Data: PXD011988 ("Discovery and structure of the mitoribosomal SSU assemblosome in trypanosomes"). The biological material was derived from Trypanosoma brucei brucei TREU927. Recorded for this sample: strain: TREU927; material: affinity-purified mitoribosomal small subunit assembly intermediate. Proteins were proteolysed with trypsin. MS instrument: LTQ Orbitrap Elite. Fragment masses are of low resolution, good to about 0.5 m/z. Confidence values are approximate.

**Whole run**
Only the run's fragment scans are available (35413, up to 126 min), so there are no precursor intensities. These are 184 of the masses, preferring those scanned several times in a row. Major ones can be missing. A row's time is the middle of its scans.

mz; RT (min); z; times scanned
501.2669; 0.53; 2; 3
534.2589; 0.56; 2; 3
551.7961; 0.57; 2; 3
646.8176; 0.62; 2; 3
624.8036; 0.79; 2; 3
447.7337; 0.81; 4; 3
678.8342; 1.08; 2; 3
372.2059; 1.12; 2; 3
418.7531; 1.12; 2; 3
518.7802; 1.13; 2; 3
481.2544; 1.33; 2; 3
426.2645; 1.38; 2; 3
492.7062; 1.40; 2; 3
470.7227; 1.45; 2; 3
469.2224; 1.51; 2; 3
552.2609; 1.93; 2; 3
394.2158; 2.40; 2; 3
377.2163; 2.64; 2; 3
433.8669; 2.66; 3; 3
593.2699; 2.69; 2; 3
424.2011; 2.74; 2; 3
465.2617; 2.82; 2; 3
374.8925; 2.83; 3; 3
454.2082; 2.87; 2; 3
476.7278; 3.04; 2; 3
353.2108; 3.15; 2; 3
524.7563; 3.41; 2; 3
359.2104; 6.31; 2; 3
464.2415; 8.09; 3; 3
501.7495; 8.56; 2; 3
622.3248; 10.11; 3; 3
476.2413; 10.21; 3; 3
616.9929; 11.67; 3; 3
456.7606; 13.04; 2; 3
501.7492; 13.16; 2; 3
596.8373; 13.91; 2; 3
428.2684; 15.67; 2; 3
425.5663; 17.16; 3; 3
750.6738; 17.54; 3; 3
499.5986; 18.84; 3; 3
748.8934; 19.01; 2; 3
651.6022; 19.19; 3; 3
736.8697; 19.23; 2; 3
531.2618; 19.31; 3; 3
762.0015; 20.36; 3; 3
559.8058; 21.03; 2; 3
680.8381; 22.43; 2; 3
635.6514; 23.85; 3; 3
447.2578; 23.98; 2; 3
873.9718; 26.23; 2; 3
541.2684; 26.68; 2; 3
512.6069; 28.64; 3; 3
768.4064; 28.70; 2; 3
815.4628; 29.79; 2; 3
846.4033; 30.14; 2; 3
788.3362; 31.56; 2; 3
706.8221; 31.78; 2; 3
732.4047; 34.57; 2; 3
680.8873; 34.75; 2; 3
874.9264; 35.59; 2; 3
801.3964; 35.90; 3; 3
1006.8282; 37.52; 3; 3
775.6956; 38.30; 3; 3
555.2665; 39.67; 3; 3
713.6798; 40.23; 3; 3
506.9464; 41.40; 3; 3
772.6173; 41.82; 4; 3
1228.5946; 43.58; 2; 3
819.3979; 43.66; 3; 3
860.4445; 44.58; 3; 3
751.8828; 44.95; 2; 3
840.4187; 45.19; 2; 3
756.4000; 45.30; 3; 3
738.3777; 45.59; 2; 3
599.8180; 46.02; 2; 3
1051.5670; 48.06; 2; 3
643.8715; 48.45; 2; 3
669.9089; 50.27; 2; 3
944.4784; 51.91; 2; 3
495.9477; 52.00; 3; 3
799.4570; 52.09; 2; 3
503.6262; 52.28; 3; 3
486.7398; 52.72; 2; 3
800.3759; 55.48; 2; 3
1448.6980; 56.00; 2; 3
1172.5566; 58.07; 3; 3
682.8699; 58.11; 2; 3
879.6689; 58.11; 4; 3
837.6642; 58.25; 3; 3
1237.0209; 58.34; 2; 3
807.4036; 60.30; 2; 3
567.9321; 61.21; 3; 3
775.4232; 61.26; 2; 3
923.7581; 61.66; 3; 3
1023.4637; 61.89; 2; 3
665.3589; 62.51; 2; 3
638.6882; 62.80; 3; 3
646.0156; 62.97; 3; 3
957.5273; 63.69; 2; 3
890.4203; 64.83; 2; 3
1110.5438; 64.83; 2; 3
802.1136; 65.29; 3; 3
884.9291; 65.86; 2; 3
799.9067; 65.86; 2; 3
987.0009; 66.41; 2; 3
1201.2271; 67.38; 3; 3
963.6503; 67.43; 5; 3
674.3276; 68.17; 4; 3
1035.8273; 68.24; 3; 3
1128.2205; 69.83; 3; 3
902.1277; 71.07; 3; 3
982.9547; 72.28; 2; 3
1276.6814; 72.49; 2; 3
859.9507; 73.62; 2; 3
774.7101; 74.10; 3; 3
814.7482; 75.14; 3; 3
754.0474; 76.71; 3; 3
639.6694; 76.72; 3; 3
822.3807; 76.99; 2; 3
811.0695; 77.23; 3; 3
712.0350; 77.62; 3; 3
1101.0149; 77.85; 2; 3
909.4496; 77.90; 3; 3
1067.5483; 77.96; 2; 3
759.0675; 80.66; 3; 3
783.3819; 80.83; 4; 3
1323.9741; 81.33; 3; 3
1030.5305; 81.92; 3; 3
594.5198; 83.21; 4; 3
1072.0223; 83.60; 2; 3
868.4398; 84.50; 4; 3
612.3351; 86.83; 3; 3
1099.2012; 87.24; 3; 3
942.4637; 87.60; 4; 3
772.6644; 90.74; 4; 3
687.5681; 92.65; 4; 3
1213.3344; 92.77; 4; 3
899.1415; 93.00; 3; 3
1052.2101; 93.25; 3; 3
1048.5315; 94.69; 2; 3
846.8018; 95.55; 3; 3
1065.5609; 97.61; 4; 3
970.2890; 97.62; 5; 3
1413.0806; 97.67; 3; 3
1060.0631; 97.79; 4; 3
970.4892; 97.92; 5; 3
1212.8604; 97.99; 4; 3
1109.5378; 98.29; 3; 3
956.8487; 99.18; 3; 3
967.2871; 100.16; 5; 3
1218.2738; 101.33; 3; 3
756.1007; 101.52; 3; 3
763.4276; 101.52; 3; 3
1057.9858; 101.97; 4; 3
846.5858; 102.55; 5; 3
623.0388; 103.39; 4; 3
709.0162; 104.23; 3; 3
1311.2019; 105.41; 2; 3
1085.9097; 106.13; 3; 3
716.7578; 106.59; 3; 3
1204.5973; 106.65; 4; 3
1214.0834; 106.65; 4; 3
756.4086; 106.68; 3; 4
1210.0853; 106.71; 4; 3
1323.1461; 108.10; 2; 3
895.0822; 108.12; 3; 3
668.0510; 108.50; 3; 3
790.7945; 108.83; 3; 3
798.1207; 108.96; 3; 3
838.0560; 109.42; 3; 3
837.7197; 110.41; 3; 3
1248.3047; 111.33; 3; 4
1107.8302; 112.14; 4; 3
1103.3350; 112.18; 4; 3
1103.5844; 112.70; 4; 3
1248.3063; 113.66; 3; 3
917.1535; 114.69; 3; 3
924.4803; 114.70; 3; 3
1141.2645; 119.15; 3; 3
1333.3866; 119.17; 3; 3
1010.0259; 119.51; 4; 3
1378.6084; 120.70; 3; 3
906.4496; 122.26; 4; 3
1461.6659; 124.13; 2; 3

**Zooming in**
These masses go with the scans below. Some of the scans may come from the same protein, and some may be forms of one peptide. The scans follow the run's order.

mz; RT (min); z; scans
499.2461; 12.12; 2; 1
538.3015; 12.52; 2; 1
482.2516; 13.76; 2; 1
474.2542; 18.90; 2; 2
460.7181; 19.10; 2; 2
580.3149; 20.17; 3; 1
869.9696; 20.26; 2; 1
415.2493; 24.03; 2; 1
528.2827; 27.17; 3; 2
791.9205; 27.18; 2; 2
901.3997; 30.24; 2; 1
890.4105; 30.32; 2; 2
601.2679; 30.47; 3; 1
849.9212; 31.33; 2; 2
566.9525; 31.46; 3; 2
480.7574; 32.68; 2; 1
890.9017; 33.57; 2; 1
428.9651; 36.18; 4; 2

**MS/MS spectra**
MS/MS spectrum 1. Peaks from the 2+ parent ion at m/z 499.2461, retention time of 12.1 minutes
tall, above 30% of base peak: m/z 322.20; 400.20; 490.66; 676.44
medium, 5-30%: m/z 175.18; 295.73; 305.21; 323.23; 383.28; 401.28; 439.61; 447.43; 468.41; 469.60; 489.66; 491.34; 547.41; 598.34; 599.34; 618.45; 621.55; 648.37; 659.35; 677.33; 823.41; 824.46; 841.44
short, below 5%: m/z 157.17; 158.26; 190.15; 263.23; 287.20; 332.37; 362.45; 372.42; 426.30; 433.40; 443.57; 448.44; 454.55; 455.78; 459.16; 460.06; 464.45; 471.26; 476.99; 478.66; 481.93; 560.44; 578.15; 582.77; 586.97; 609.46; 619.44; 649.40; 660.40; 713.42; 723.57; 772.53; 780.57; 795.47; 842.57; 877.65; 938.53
Best candidate: RQDFEFR [99%]
Fragment assignments:
- 157.17: y1-H2O
- 175.18: y1
- 305.21: y2-NH3
- 322.20: y2
- 383.28: b3-NH3
- 400.20: b3
- 401.28: b3 isotope
- 490.66: precursor-H2O++
- 547.41: b4
- 598.34: y4
- 599.34: y4 isotope
- 648.37: a5
- 659.35: b5-NH3
- 660.40: b5-NH3 isotope
- 676.44: b5
- 677.33: b5 isotope
- 713.42: y5
- 795.47: a6
- 841.44: y6
- 842.57: y6 isotope

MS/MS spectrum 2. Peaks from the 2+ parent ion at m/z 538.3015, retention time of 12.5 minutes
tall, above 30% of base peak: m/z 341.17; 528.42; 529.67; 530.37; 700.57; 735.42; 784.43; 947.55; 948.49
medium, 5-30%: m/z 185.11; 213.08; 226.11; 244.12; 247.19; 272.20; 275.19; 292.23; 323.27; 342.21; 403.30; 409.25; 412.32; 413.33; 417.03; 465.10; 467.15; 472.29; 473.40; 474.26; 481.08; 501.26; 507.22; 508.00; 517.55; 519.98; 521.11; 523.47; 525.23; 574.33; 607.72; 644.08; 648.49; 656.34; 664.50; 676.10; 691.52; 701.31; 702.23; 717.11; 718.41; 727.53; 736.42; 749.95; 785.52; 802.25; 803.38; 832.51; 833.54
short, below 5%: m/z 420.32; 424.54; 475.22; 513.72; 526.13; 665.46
Best candidate: KYGAMLAPPK [99%]
Fragment assignments:
- 226.11: y2-H2O
- 244.12: y2
- 275.19: b2-NH3
- 292.23: b2
- 323.27: y3-H2O
- 341.17: y3
- 403.30: b4-NH3
- 412.32: y4
- 420.32: b4
- 474.26: y9++
- 525.23: y5
- 529.67: precursor-H2O++
- 656.34: y6
- 664.50: b6
- 718.41: b7-NH3
- 727.53: y7
- 735.42: b7
- 736.42: b7 isotope
- 784.43: y8
- 785.52: y8 isotope
- 832.51: b8
- 833.54: b8 isotope
- 947.55: y9
- 948.49: y9 isotope

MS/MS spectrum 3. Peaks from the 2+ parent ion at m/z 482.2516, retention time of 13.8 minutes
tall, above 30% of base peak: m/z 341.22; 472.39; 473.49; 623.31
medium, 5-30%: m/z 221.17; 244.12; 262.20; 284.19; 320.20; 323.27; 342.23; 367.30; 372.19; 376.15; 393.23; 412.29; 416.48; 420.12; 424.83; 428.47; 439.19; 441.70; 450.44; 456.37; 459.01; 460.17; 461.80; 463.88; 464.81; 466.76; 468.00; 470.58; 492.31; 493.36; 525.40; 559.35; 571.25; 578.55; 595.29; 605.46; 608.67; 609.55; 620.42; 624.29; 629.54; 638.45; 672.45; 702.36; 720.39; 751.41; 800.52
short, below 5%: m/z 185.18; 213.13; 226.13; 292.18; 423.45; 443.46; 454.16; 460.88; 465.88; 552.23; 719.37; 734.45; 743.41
Relative to scan 2, the neutral mass is about 112.10 Da lighter. The peaks in common include that scan's y2, y3, y4 and y5. Moved by the same mass: scan 2's b6 to 552.23 (b5 here), b7 to 623.31 (b6 here), b8 to 720.39 (b7 here), y8 to 672.45 (y6 here).
Best candidate: YGAM(ox)LAPPK [99%]
Fragment assignments:
- 221.17: b2
- 226.13: y2-H2O
- 244.12: y2
- 292.18: b3
- 323.27: y3-H2O
- 341.22: y3
- 372.19: y7++
- 412.29: y4
- 439.19: b4
- 525.40: y5
- 552.23: b5
- 595.29: a6
- 623.31: b6
- 624.29: b6 isotope
- 672.45: y6
- 702.36: b7-H2O
- 720.39: b7
- 743.41: y7
- 800.52: y8

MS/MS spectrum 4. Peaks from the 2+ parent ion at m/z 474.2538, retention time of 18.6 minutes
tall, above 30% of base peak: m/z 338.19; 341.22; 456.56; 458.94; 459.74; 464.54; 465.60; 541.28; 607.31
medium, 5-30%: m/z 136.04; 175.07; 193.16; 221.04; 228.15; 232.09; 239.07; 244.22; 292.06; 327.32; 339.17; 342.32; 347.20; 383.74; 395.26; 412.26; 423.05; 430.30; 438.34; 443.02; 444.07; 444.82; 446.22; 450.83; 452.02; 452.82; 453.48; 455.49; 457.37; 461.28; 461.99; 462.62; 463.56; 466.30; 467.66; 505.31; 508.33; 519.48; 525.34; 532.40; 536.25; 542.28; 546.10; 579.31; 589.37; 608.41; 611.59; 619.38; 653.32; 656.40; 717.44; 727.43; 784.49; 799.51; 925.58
Relative to scan 3, the neutral mass is about 16.00 Da lighter. Recurring here: scan 3's b2, b3, y2, y3, y4 and y5. Shifted by that mass: scan 3's b4 to 423.05, b5 to 536.25, b6 to 607.31, y6 to 656.40, y7 to 727.43.
Best candidate: YGAMLAPPK [99%]
Fragment assignments:
- 193.16: a2
- 221.04: b2
- 244.22: y2
- 292.06: b3
- 341.22: y3
- 412.26: y4
- 423.05: b4
- 465.60: precursor-H2O++
- 525.34: y5
- 536.25: b5
- 579.31: a6
- 589.37: b6-H2O
- 607.31: b6
- 608.41: b6 isotope
- 656.40: y6
- 727.43: y7
- 784.49: y8

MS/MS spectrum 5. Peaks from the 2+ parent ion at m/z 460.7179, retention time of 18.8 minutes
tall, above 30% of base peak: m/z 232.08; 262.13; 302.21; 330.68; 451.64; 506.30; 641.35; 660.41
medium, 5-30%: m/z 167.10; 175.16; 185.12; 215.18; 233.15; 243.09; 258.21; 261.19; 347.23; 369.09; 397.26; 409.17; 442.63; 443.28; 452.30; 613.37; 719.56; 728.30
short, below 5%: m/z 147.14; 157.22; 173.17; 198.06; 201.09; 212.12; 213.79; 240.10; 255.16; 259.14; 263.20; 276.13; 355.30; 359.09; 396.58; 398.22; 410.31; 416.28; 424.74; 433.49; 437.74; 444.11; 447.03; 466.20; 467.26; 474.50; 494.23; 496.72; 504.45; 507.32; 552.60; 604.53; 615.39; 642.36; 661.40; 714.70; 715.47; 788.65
Best candidate: EMGPPFSR [99%]
Fragment assignments:
- 157.22: y1-H2O
- 175.16: y1
- 243.09: b2-H2O
- 261.19: b2
- 262.13: y2
- 302.21: y5++
- 330.68: y6++
- 397.26: b4-H2O
- 398.22: b4-H2O isotope
- 409.17: y3
- 410.31: y3 isotope
- 451.64: precursor-H2O++
- 494.23: b5-H2O
- 506.30: y4
- 507.32: y4 isotope
- 641.35: b6-H2O
- 660.41: y6
- 661.40: y6 isotope
- 728.30: b7-H2O

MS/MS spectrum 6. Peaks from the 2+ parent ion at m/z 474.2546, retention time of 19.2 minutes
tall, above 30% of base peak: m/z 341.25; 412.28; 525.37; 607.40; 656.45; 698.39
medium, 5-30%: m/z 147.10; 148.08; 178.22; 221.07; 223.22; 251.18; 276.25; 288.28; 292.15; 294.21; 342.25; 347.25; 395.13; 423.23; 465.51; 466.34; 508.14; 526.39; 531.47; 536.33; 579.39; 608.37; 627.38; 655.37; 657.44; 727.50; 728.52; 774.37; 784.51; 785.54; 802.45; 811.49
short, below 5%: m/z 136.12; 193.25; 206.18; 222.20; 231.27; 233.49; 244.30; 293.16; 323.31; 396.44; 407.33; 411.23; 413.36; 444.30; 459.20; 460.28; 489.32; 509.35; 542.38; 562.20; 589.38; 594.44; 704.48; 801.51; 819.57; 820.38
The same precursor as scan 4. Recurring here: scan 4's b6, y2, y3, y4, y5, y6, y7 and y8.
Best candidate: YGAMLAPPK [99%]
Fragment assignments:
- 147.10: y1
- 193.25: a2
- 221.07: b2
- 244.30: y2
- 292.15: b3
- 323.31: y3-H2O
- 341.25: y3
- 412.28: y4
- 413.36: y4 isotope
- 423.23: b4
- 465.51: precursor-H2O++
- 525.37: y5
- 526.39: y5 isotope
- 536.33: b5
- 579.39: a6
- 589.38: b6-H2O
- 607.40: b6
- 608.37: b6 isotope
- 656.45: y6
- 657.44: y6 isotope
- 704.48: b7
- 727.50: y7
- 728.52: y7 isotope
- 784.51: y8
- 785.54: y8 isotope
- 801.51: b8

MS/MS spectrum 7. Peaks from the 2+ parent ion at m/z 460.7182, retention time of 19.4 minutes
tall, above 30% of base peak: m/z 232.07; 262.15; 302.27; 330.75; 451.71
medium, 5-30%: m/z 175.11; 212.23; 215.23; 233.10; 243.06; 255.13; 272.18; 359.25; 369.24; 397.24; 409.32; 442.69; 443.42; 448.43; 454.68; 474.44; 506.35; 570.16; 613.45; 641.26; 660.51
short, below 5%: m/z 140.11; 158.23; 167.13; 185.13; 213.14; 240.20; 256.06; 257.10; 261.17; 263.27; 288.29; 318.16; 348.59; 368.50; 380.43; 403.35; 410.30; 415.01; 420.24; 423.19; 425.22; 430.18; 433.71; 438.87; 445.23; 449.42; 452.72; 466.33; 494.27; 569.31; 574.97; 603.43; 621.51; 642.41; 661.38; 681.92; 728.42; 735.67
Same precursor as scan 5. Recurring here: scan 5's b2, y1, y2, y3, y4, y5++, y6 and y6++.
Best candidate: EMGPPFSR [99%]
Fragment assignments:
- 158.23: y1-NH3
- 175.11: y1
- 243.06: b2-H2O
- 261.17: b2
- 262.15: y2
- 302.27: y5++
- 318.16: b3
- 330.75: y6++
- 397.24: b4-H2O
- 409.32: y3
- 410.30: y3 isotope
- 451.71: precursor-H2O++
- 494.27: b5-H2O
- 506.35: y4
- 603.43: y5
- 641.26: b6-H2O
- 660.51: y6
- 661.38: y6 isotope
- 728.42: b7-H2O

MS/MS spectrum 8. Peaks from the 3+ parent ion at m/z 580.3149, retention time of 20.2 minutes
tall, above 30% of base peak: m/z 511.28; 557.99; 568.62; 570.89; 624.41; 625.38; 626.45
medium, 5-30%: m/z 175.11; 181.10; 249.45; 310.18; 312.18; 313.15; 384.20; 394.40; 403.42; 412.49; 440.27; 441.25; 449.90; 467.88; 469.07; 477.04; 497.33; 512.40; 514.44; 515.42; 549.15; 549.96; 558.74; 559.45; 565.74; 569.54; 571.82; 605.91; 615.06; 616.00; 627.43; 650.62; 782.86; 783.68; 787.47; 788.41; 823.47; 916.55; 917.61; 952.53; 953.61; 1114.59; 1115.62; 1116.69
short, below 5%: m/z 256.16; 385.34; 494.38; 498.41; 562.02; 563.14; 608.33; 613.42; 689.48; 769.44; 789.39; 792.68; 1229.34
Best candidate: RVQLQPTEYLAQHR [99%]
Fragment assignments:
- 175.11: y1
- 256.16: b2
- 312.18: y2
- 384.20: b3
- 385.34: b3 isotope
- 394.40: y6++
- 403.42: b7-H2O++
- 412.49: b7++
- 440.27: y3
- 449.90: y7-H2O++
- 467.88: b8-H2O++
- 477.04: b8++
- 497.33: b4
- 498.41: b4 isotope
- 511.28: y4
- 512.40: y4 isotope
- 557.99: y9++
- 558.74: b9++
- 605.91: b10-H2O++
- 608.33: b5-NH3
- 615.06: b10++
- 624.41: y5
- 625.38: b5
- 626.45: b5 isotope
- 650.62: b11++
- 769.44: y6-H2O
- 787.47: y6
- 823.47: b7
- 916.55: y7
- 917.61: y7 isotope
- 952.53: b8
- 953.61: b8 isotope
- 1114.59: y9
- 1115.62: b9
- 1116.69: b9 isotope

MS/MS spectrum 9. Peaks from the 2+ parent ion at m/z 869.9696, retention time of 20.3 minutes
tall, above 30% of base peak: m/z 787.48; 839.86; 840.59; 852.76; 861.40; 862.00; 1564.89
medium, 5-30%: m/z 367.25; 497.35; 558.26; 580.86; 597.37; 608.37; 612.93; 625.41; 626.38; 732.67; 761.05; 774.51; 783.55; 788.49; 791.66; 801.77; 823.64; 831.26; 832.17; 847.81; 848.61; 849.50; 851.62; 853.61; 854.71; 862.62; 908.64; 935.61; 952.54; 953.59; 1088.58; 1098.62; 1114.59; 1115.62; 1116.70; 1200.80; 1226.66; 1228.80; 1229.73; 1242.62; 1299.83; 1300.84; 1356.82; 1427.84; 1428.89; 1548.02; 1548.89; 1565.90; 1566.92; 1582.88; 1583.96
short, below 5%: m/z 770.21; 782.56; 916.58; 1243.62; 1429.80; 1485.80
Same neutral mass as scan 8, at another charge and at about the same time. Recurring here: scan 8's b4, b5, b7, b8, y6, y7 and y9.
Best candidate: RVQLQPTEYLAQHR [99%]
Fragment assignments:
- 367.25: b3-NH3
- 497.35: b4
- 597.37: a5
- 608.37: b5-NH3
- 612.93: y10-H2O++
- 625.41: b5
- 626.38: b5 isotope
- 787.48: y6
- 788.49: y6 isotope
- 823.64: b7
- 861.40: precursor-H2O++
- 916.58: y7
- 935.61: b8-NH3
- 952.54: b8
- 953.59: b8 isotope
- 1098.62: b9-NH3
- 1114.59: y9
- 1200.80: a10
- 1228.80: b10
- 1229.73: b10 isotope
- 1242.62: y10
- 1243.62: y10 isotope
- 1299.83: b11
- 1300.84: b11 isotope
- 1427.84: b12
- 1428.89: b12 isotope
- 1564.89: b13
- 1582.88: y13
- 1583.96: y13 isotope

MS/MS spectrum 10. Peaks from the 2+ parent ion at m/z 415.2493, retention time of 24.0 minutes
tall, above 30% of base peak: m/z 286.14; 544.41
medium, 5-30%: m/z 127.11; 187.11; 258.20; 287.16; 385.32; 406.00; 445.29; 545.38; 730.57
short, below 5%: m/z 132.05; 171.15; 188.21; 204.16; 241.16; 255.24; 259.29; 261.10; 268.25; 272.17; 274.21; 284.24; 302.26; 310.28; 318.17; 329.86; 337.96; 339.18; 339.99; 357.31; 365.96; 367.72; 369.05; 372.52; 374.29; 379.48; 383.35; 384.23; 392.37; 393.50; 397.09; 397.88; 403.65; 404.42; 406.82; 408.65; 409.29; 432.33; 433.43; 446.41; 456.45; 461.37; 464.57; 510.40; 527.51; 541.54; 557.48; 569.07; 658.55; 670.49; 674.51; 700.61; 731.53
Best candidate: VWVALGGK [99%]
Fragment assignments:
- 187.11: y2-NH3
- 258.20: a2
- 261.10: y3
- 286.14: b2
- 374.29: y4
- 385.32: b3
- 406.00: precursor-H2O++
- 445.29: y5
- 446.41: y5 isotope
- 456.45: b4
- 544.41: y6
- 545.38: y6 isotope
- 730.57: y7
- 731.53: y7 isotope

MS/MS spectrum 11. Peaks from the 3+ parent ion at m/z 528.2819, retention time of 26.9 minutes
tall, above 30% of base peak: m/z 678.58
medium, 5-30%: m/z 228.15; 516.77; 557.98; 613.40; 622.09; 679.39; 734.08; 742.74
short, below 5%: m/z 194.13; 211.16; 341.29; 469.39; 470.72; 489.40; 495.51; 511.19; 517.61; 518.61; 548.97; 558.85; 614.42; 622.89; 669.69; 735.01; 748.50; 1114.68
Relative to scan 8, this peptide measures about 156.10 Da lighter. The peaks in common include scan 8's y4, y9 and y9++. Moved by the same mass: that scan's b3 to 228.15 (b2 here), b4 to 341.29 (b3 here), b5 to 469.39 (b4 here).
Best candidate: VQLQPTEYLAQHR [90%]
Fragment assignments:
- 211.16: b2-NH3
- 228.15: b2
- 341.29: b3
- 469.39: b4
- 489.40: y12-H2O+++
- 495.51: y12+++
- 511.19: y4
- 557.98: y9++
- 622.09: y10++
- 678.58: y11++
- 742.74: y12++
- 1114.68: y9

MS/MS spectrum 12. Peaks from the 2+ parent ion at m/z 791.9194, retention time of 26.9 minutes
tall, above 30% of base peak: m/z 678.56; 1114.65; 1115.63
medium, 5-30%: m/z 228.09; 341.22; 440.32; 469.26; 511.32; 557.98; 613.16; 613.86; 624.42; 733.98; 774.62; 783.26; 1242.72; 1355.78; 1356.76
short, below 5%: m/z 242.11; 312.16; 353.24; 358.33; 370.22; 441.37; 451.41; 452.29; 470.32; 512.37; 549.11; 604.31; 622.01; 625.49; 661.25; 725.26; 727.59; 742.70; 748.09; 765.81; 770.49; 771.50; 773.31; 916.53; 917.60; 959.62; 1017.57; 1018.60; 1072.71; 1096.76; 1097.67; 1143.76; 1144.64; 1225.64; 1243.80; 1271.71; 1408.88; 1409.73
Same neutral mass as scan 11, at another charge and at about the same time. Shared peaks include that scan's b2, b3, b4, y4, y9, y9++, y10++ and y11++.
Best candidate: VQLQPTEYLAQHR [99%]
Fragment assignments:
- 228.09: b2
- 312.16: y2
- 341.22: b3
- 440.32: y3
- 452.29: b4-NH3
- 469.26: b4
- 470.32: b4 isotope
- 511.32: y4
- 512.37: y4 isotope
- 557.98: y9++
- 613.16: y10-H2O++
- 622.01: y10++
- 624.42: y5
- 625.49: y5 isotope
- 678.56: y11++
- 770.49: y6-NH3
- 771.50: y6-NH3 isotope
- 916.53: y7
- 917.60: y7 isotope
- 959.62: b8
- 1017.57: y8
- 1018.60: y8 isotope
- 1072.71: b9
- 1096.76: y9-H2O
- 1114.65: y9
- 1115.63: y9 isotope
- 1143.76: b10
- 1225.64: y10-NH3
- 1242.72: y10
- 1271.71: b11
- 1355.78: y11
- 1356.76: y11 isotope
- 1408.88: b12
- 1409.73: b12 isotope

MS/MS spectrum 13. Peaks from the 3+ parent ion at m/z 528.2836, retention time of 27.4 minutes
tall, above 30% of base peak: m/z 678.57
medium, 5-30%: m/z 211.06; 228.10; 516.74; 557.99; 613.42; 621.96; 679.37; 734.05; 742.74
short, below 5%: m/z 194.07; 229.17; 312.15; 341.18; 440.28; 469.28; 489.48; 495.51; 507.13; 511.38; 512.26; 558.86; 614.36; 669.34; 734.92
The same neutral mass as scan 12, at another charge. Shared peaks include that scan's b2, b3, b4, y2, y9++, y10++ and y11++.
Best candidate: VQLQPTEYLAQHR [99%]
Fragment assignments:
- 211.06: b2-NH3
- 228.10: b2
- 312.15: y2
- 341.18: b3
- 469.28: b4
- 495.51: y12+++
- 557.99: y9++
- 621.96: y10++
- 678.57: y11++
- 742.74: y12++

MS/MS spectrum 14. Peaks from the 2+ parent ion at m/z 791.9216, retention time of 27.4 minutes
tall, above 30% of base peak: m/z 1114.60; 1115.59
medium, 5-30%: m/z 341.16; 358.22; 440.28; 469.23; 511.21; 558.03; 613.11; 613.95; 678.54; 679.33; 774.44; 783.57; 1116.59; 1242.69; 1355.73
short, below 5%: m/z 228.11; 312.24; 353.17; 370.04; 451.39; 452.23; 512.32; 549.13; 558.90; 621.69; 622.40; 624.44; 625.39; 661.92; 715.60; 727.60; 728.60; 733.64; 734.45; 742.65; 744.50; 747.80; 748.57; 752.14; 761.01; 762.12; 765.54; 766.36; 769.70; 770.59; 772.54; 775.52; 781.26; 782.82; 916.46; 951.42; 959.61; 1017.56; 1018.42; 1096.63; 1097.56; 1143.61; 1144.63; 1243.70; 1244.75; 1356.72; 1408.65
Same neutral mass as scan 13, in a different charge state and at about the same time. The peaks in common include scan 13's b2, b3, b4, y2, y9++, y11++ and y12++.
Best candidate: VQLQPTEYLAQHR [99%]
Fragment assignments:
- 228.11: b2
- 312.24: y2
- 341.16: b3
- 440.28: y3
- 451.39: b4-H2O
- 469.23: b4
- 511.21: y4
- 512.32: y4 isotope
- 558.03: y9++
- 613.11: y10-H2O++
- 624.44: y5
- 678.54: y11++
- 742.65: y12++
- 916.46: y7
- 959.61: b8
- 1017.56: y8
- 1018.42: y8 isotope
- 1096.63: y9-H2O
- 1097.56: y9-NH3
- 1114.60: y9
- 1115.59: y9 isotope
- 1143.61: b10
- 1242.69: y10
- 1355.73: y11
- 1356.72: y11 isotope
- 1408.65: b12

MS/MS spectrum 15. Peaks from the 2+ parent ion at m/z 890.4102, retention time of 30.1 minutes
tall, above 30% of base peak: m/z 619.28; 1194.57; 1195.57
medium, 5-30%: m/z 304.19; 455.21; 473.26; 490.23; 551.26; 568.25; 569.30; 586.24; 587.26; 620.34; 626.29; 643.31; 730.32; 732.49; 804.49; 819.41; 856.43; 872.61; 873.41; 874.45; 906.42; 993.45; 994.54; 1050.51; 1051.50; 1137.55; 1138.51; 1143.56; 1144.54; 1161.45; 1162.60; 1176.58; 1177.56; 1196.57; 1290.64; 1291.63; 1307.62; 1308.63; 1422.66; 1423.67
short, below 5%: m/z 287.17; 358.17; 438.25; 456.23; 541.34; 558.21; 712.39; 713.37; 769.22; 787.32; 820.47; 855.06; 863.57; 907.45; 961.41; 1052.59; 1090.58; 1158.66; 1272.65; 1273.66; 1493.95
Best candidate: ATNADIGSGSSSIEWER [99%]
Fragment assignments:
- 304.19: y2
- 358.17: b4
- 455.21: b5-H2O
- 473.26: b5 or y3-NH3
- 490.23: y3
- 558.21: a6
- 568.25: b6-H2O
- 586.24: b6
- 587.26: b6 isotope
- 619.28: y4
- 620.34: y4 isotope
- 626.29: b7-NH3
- 643.31: b7
- 712.39: b8-H2O
- 713.37: b8-NH3
- 730.32: b8
- 732.49: y5
- 787.32: b9
- 804.49: y15++
- 819.41: y6
- 820.47: y6 isotope
- 855.06: y16++
- 856.43: b10-H2O
- 874.45: b10
- 906.42: y7
- 907.45: y7 isotope
- 961.41: b11
- 993.45: y8
- 994.54: y8 isotope
- 1050.51: y9
- 1051.50: y9 isotope
- 1137.55: y10
- 1138.51: y10 isotope
- 1143.56: b13-H2O
- 1161.45: b13
- 1162.60: b13 isotope
- 1176.58: y11-H2O
- 1194.57: y11
- 1195.57: y11 isotope
- 1272.65: b14-H2O
- 1290.64: b14 or y12-NH3
- 1307.62: y12
- 1308.63: y12 isotope
- 1422.66: y13
- 1423.67: y13 isotope

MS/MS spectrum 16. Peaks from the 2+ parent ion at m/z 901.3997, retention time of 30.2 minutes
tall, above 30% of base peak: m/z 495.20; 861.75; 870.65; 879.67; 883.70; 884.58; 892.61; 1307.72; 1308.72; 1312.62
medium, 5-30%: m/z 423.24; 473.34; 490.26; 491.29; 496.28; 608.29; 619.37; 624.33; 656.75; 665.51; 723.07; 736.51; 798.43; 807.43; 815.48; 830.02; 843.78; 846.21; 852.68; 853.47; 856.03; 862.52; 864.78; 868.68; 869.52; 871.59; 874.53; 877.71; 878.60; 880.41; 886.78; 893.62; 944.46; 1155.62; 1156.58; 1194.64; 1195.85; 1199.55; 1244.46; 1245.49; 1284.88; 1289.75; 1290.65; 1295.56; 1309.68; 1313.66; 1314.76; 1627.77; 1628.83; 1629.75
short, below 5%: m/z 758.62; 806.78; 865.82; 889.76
Against scan 15, the neutral mass is about 21.98 Da heavier. Recurring here: that scan's y3, y4, y11 and y12. Moved by the same mass, divided by the ion's charge: that scan's b6 to 608.29, b7 to 665.51, y15++ to 815.48.
Best candidate: ATNADIGSGSSSIEWER, carrying a sodium ion in place of a proton (+21.982 Da) at an undetermined site [90%]
Fragment assignments:
- 473.34: y3-NH3
- 490.26: y3
- 491.29: y3 isotope
- 495.20: b5
- 496.28: b5 isotope
- 608.29: b6
- 619.37: y4
- 665.51: b7
- 723.07: y13++
- 758.62: y14++
- 815.48: y15++
- 892.61: precursor-H2O++
- 1155.62: a13
- 1194.64: y11
- 1289.75: y12-H2O
- 1290.65: y12-NH3
- 1295.56: b14-NH3
- 1307.72: y12
- 1308.72: y12 isotope
- 1312.62: b14
- 1313.66: b14 isotope
- 1627.77: b16
- 1628.83: b16 isotope
- 1629.75: y15

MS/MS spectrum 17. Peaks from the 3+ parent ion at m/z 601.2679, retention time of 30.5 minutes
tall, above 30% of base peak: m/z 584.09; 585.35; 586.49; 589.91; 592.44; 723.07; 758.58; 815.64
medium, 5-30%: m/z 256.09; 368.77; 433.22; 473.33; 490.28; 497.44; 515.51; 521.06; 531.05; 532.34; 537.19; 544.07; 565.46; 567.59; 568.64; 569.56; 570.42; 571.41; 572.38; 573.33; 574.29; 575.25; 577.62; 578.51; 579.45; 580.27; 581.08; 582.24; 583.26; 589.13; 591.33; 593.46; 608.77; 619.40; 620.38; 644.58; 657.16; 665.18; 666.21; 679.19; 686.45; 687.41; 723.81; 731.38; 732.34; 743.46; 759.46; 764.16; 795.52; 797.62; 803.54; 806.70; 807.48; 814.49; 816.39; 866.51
Best candidate: no peptide assigned

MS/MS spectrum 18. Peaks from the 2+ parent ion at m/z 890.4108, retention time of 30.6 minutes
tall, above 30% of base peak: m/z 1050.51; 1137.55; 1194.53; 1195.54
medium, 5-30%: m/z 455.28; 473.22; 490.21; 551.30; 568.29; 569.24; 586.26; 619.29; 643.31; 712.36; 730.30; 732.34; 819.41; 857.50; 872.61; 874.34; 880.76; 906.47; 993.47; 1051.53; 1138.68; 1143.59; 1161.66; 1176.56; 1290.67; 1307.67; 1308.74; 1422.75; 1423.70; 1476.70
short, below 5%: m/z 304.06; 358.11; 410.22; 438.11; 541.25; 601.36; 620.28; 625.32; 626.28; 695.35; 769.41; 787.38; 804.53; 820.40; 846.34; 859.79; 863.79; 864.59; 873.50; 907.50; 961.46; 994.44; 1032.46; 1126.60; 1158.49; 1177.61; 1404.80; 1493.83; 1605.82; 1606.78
The same precursor as scan 15. The peaks in common include that scan's y7, y8, y9, y10, y11, y12, y13 and y15++.
Best candidate: ATNADIGSGSSSIEWER [99%]
Fragment assignments:
- 304.06: y2
- 358.11: b4
- 455.28: b5-H2O
- 473.22: b5
- 490.21: y3
- 568.29: b6-H2O
- 586.26: b6
- 601.36: y4-H2O
- 619.29: y4
- 620.28: y4 isotope
- 625.32: b7-H2O
- 643.31: b7
- 712.36: b8-H2O
- 730.30: b8
- 732.34: y5
- 769.41: b9-H2O
- 787.38: b9
- 804.53: y15++
- 819.41: y6
- 820.40: y6 isotope
- 857.50: b10-NH3
- 874.34: b10
- 906.47: y7
- 907.50: y7 isotope
- 961.46: b11
- 993.47: y8
- 994.44: y8 isotope
- 1032.46: y9-H2O
- 1050.51: y9
- 1051.53: y9 isotope
- 1137.55: y10
- 1138.68: y10 isotope
- 1143.59: b13-H2O
- 1161.66: b13
- 1176.56: y11-H2O
- 1194.53: y11
- 1195.54: y11 isotope
- 1290.67: b14
- 1307.67: y12
- 1308.74: y12 isotope
- 1404.80: y13-H2O
- 1422.75: y13
- 1423.70: y13 isotope
- 1493.83: y14
- 1605.82: b16
- 1606.78: b16 isotope

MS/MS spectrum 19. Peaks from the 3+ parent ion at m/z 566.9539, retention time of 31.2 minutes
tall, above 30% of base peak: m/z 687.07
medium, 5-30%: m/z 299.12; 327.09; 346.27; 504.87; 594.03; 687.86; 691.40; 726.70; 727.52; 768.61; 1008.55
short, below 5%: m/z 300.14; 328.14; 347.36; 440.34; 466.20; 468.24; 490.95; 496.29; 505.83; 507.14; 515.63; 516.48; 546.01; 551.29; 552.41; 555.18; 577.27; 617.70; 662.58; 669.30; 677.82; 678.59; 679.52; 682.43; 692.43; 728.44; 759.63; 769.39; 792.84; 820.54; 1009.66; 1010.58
Best candidate: YYWRPIEPQYQR [90%]
Fragment assignments:
- 299.12: a2
- 327.09: b2
- 346.27: y5++
- 466.20: y3
- 504.87: b7++
- 594.03: y9++
- 677.82: y10-H2O++
- 687.07: y10++
- 691.40: y5
- 692.43: y5 isotope
- 768.61: y11++
- 1008.55: b7
- 1009.66: b7 isotope

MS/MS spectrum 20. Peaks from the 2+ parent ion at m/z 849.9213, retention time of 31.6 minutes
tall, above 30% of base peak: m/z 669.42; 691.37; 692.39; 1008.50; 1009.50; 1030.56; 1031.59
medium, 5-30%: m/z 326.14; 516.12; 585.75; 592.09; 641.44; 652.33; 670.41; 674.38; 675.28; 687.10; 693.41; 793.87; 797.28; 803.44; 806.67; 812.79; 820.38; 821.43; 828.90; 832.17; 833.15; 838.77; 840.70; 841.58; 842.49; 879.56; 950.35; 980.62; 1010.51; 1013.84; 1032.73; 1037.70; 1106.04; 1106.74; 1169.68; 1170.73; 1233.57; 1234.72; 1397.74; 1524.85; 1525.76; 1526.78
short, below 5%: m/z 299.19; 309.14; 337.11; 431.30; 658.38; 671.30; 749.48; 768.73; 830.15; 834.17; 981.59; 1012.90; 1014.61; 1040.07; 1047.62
The same neutral mass as scan 19, in a different charge state and at about the same time. Shared peaks include that scan's b7, y5 and y10++.
Best candidate: YYWRPIEPQYQR [99%]
Fragment assignments:
- 299.19: a2
- 309.14: b2-H2O
- 641.44: a4
- 652.33: b4-NH3
- 669.42: b4
- 670.41: b4 isotope
- 674.38: y5-NH3
- 675.28: y5-NH3 isotope
- 687.10: y10++
- 691.37: y5
- 692.39: y5 isotope
- 749.48: b5-NH3
- 803.44: y6-NH3
- 820.38: y6
- 821.43: y6 isotope
- 879.56: b6
- 1008.50: b7
- 1009.50: b7 isotope
- 1030.56: y8
- 1031.59: y8 isotope
- 1169.68: y9-NH3
- 1233.57: b9
- 1234.72: b9 isotope
- 1524.85: b11
- 1525.76: b11 isotope

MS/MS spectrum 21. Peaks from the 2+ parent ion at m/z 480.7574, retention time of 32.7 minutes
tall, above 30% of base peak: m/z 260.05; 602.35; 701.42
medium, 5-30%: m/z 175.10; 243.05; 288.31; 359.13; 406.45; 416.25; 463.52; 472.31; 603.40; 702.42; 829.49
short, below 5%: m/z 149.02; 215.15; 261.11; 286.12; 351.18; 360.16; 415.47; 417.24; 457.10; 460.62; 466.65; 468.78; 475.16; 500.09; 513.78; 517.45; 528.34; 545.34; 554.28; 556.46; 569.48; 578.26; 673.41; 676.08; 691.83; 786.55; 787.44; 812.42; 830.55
Best candidate: MQVWQLR [99%]
Fragment assignments:
- 175.10: y1
- 243.05: b2-NH3
- 260.05: b2
- 288.31: y2
- 351.18: y5++
- 359.13: b3
- 360.16: b3 isotope
- 415.47: y6++
- 416.25: y3
- 417.24: y3 isotope
- 545.34: b4
- 602.35: y4
- 603.40: y4 isotope
- 701.42: y5
- 702.42: y5 isotope
- 786.55: b6
- 787.44: b6 isotope
- 829.49: y6
- 830.55: y6 isotope

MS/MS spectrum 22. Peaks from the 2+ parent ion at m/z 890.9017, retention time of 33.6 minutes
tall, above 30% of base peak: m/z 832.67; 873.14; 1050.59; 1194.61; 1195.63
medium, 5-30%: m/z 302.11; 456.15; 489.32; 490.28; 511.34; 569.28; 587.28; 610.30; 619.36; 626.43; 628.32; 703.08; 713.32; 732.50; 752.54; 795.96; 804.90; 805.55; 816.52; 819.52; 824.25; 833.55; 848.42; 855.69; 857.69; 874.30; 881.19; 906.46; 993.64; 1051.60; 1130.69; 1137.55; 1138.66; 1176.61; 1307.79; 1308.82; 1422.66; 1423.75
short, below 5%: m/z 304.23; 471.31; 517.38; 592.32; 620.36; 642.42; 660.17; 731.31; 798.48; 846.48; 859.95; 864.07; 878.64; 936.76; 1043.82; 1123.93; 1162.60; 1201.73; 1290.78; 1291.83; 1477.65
Compared with scan 18, the neutral mass is about 0.98 Da heavier. Recurring here: scan 18's y7, y8, y9, y10, y11, y12, y13 and y15++.
Best candidate: ATN(deam)ADIGSGSSSIEWER [95%]
Fragment assignments:
- 304.23: y2
- 456.15: b5-H2O
- 490.28: y3
- 569.28: b6-H2O
- 587.28: b6
- 619.36: y4
- 620.36: y4 isotope
- 626.43: b7-H2O
- 713.32: b8-H2O
- 731.31: b8
- 732.50: y5
- 795.96: y15-H2O++
- 804.90: y15++
- 819.52: y6
- 846.48: y16-H2O++
- 855.69: y16++
- 906.46: y7
- 993.64: y8
- 1050.59: y9
- 1051.60: y9 isotope
- 1137.55: y10
- 1138.66: y10 isotope
- 1162.60: b13
- 1176.61: y11-H2O
- 1194.61: y11
- 1195.63: y11 isotope
- 1307.79: y12
- 1308.82: y12 isotope
- 1422.66: y13
- 1423.75: y13 isotope
- 1477.65: b15

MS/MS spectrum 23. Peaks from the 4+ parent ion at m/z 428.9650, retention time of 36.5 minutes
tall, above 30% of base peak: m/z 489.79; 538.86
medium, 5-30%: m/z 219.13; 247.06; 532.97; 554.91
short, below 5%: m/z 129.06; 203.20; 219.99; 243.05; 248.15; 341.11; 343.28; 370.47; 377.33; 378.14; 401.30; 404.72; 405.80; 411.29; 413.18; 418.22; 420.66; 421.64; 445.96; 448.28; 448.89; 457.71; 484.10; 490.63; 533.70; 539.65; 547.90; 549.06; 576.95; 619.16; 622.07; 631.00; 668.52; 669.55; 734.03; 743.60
Best candidate: no reliable match

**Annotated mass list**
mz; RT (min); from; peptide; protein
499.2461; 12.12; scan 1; RQDFEFR; Uncharacterized protein (Q38C55)
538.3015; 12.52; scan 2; KYGAMLAPPK; Uncharacterized protein (Q38C55)
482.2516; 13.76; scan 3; YGAM(ox)LAPPK; Uncharacterized protein (Q38C55)
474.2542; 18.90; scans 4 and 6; YGAMLAPPK; Uncharacterized protein (Q38C55)
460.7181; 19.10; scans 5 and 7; EMGPPFSR; Uncharacterized protein (Q38C55)
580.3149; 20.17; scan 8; RVQLQPTEYLAQHR; Uncharacterized protein (Q38C55)
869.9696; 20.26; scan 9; RVQLQPTEYLAQHR; Uncharacterized protein (Q38C55)
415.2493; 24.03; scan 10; VWVALGGK; Uncharacterized protein (Q38C55)
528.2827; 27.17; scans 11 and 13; VQLQPTEYLAQHR; Uncharacterized protein (Q38C55)
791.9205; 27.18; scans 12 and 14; VQLQPTEYLAQHR; Uncharacterized protein (Q38C55)
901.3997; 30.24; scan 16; ATNADIGSGSSSIEWER with a sodium ion in place of a proton (+21.982 Da) (unlocalised); Uncharacterized protein (Q38C55)
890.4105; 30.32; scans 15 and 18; ATNADIGSGSSSIEWER; Uncharacterized protein (Q38C55)
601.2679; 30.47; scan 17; unassigned; -
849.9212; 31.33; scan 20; YYWRPIEPQYQR; Uncharacterized protein (Q38C55)
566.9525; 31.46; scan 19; YYWRPIEPQYQR; Uncharacterized protein (Q38C55)
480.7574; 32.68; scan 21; MQVWQLR; Uncharacterized protein (Q38C55)
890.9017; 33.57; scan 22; ATN(deam)ADIGSGSSSIEWER; Uncharacterized protein (Q38C55)
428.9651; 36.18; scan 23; unassigned; -

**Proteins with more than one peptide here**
- Scans 1, 2, 3, 4, 5, 6, 7, 8, 9, 10, 11, 12, 13, 14, 15, 16, 18, 19, 20, 21 and 22: 10 peptides of Uncharacterized protein (Tb10.70.5970, Q38C55). These scans cover residues 53-73, 76-91, 108-119, 142-158 and 163-179 of its 181 residues.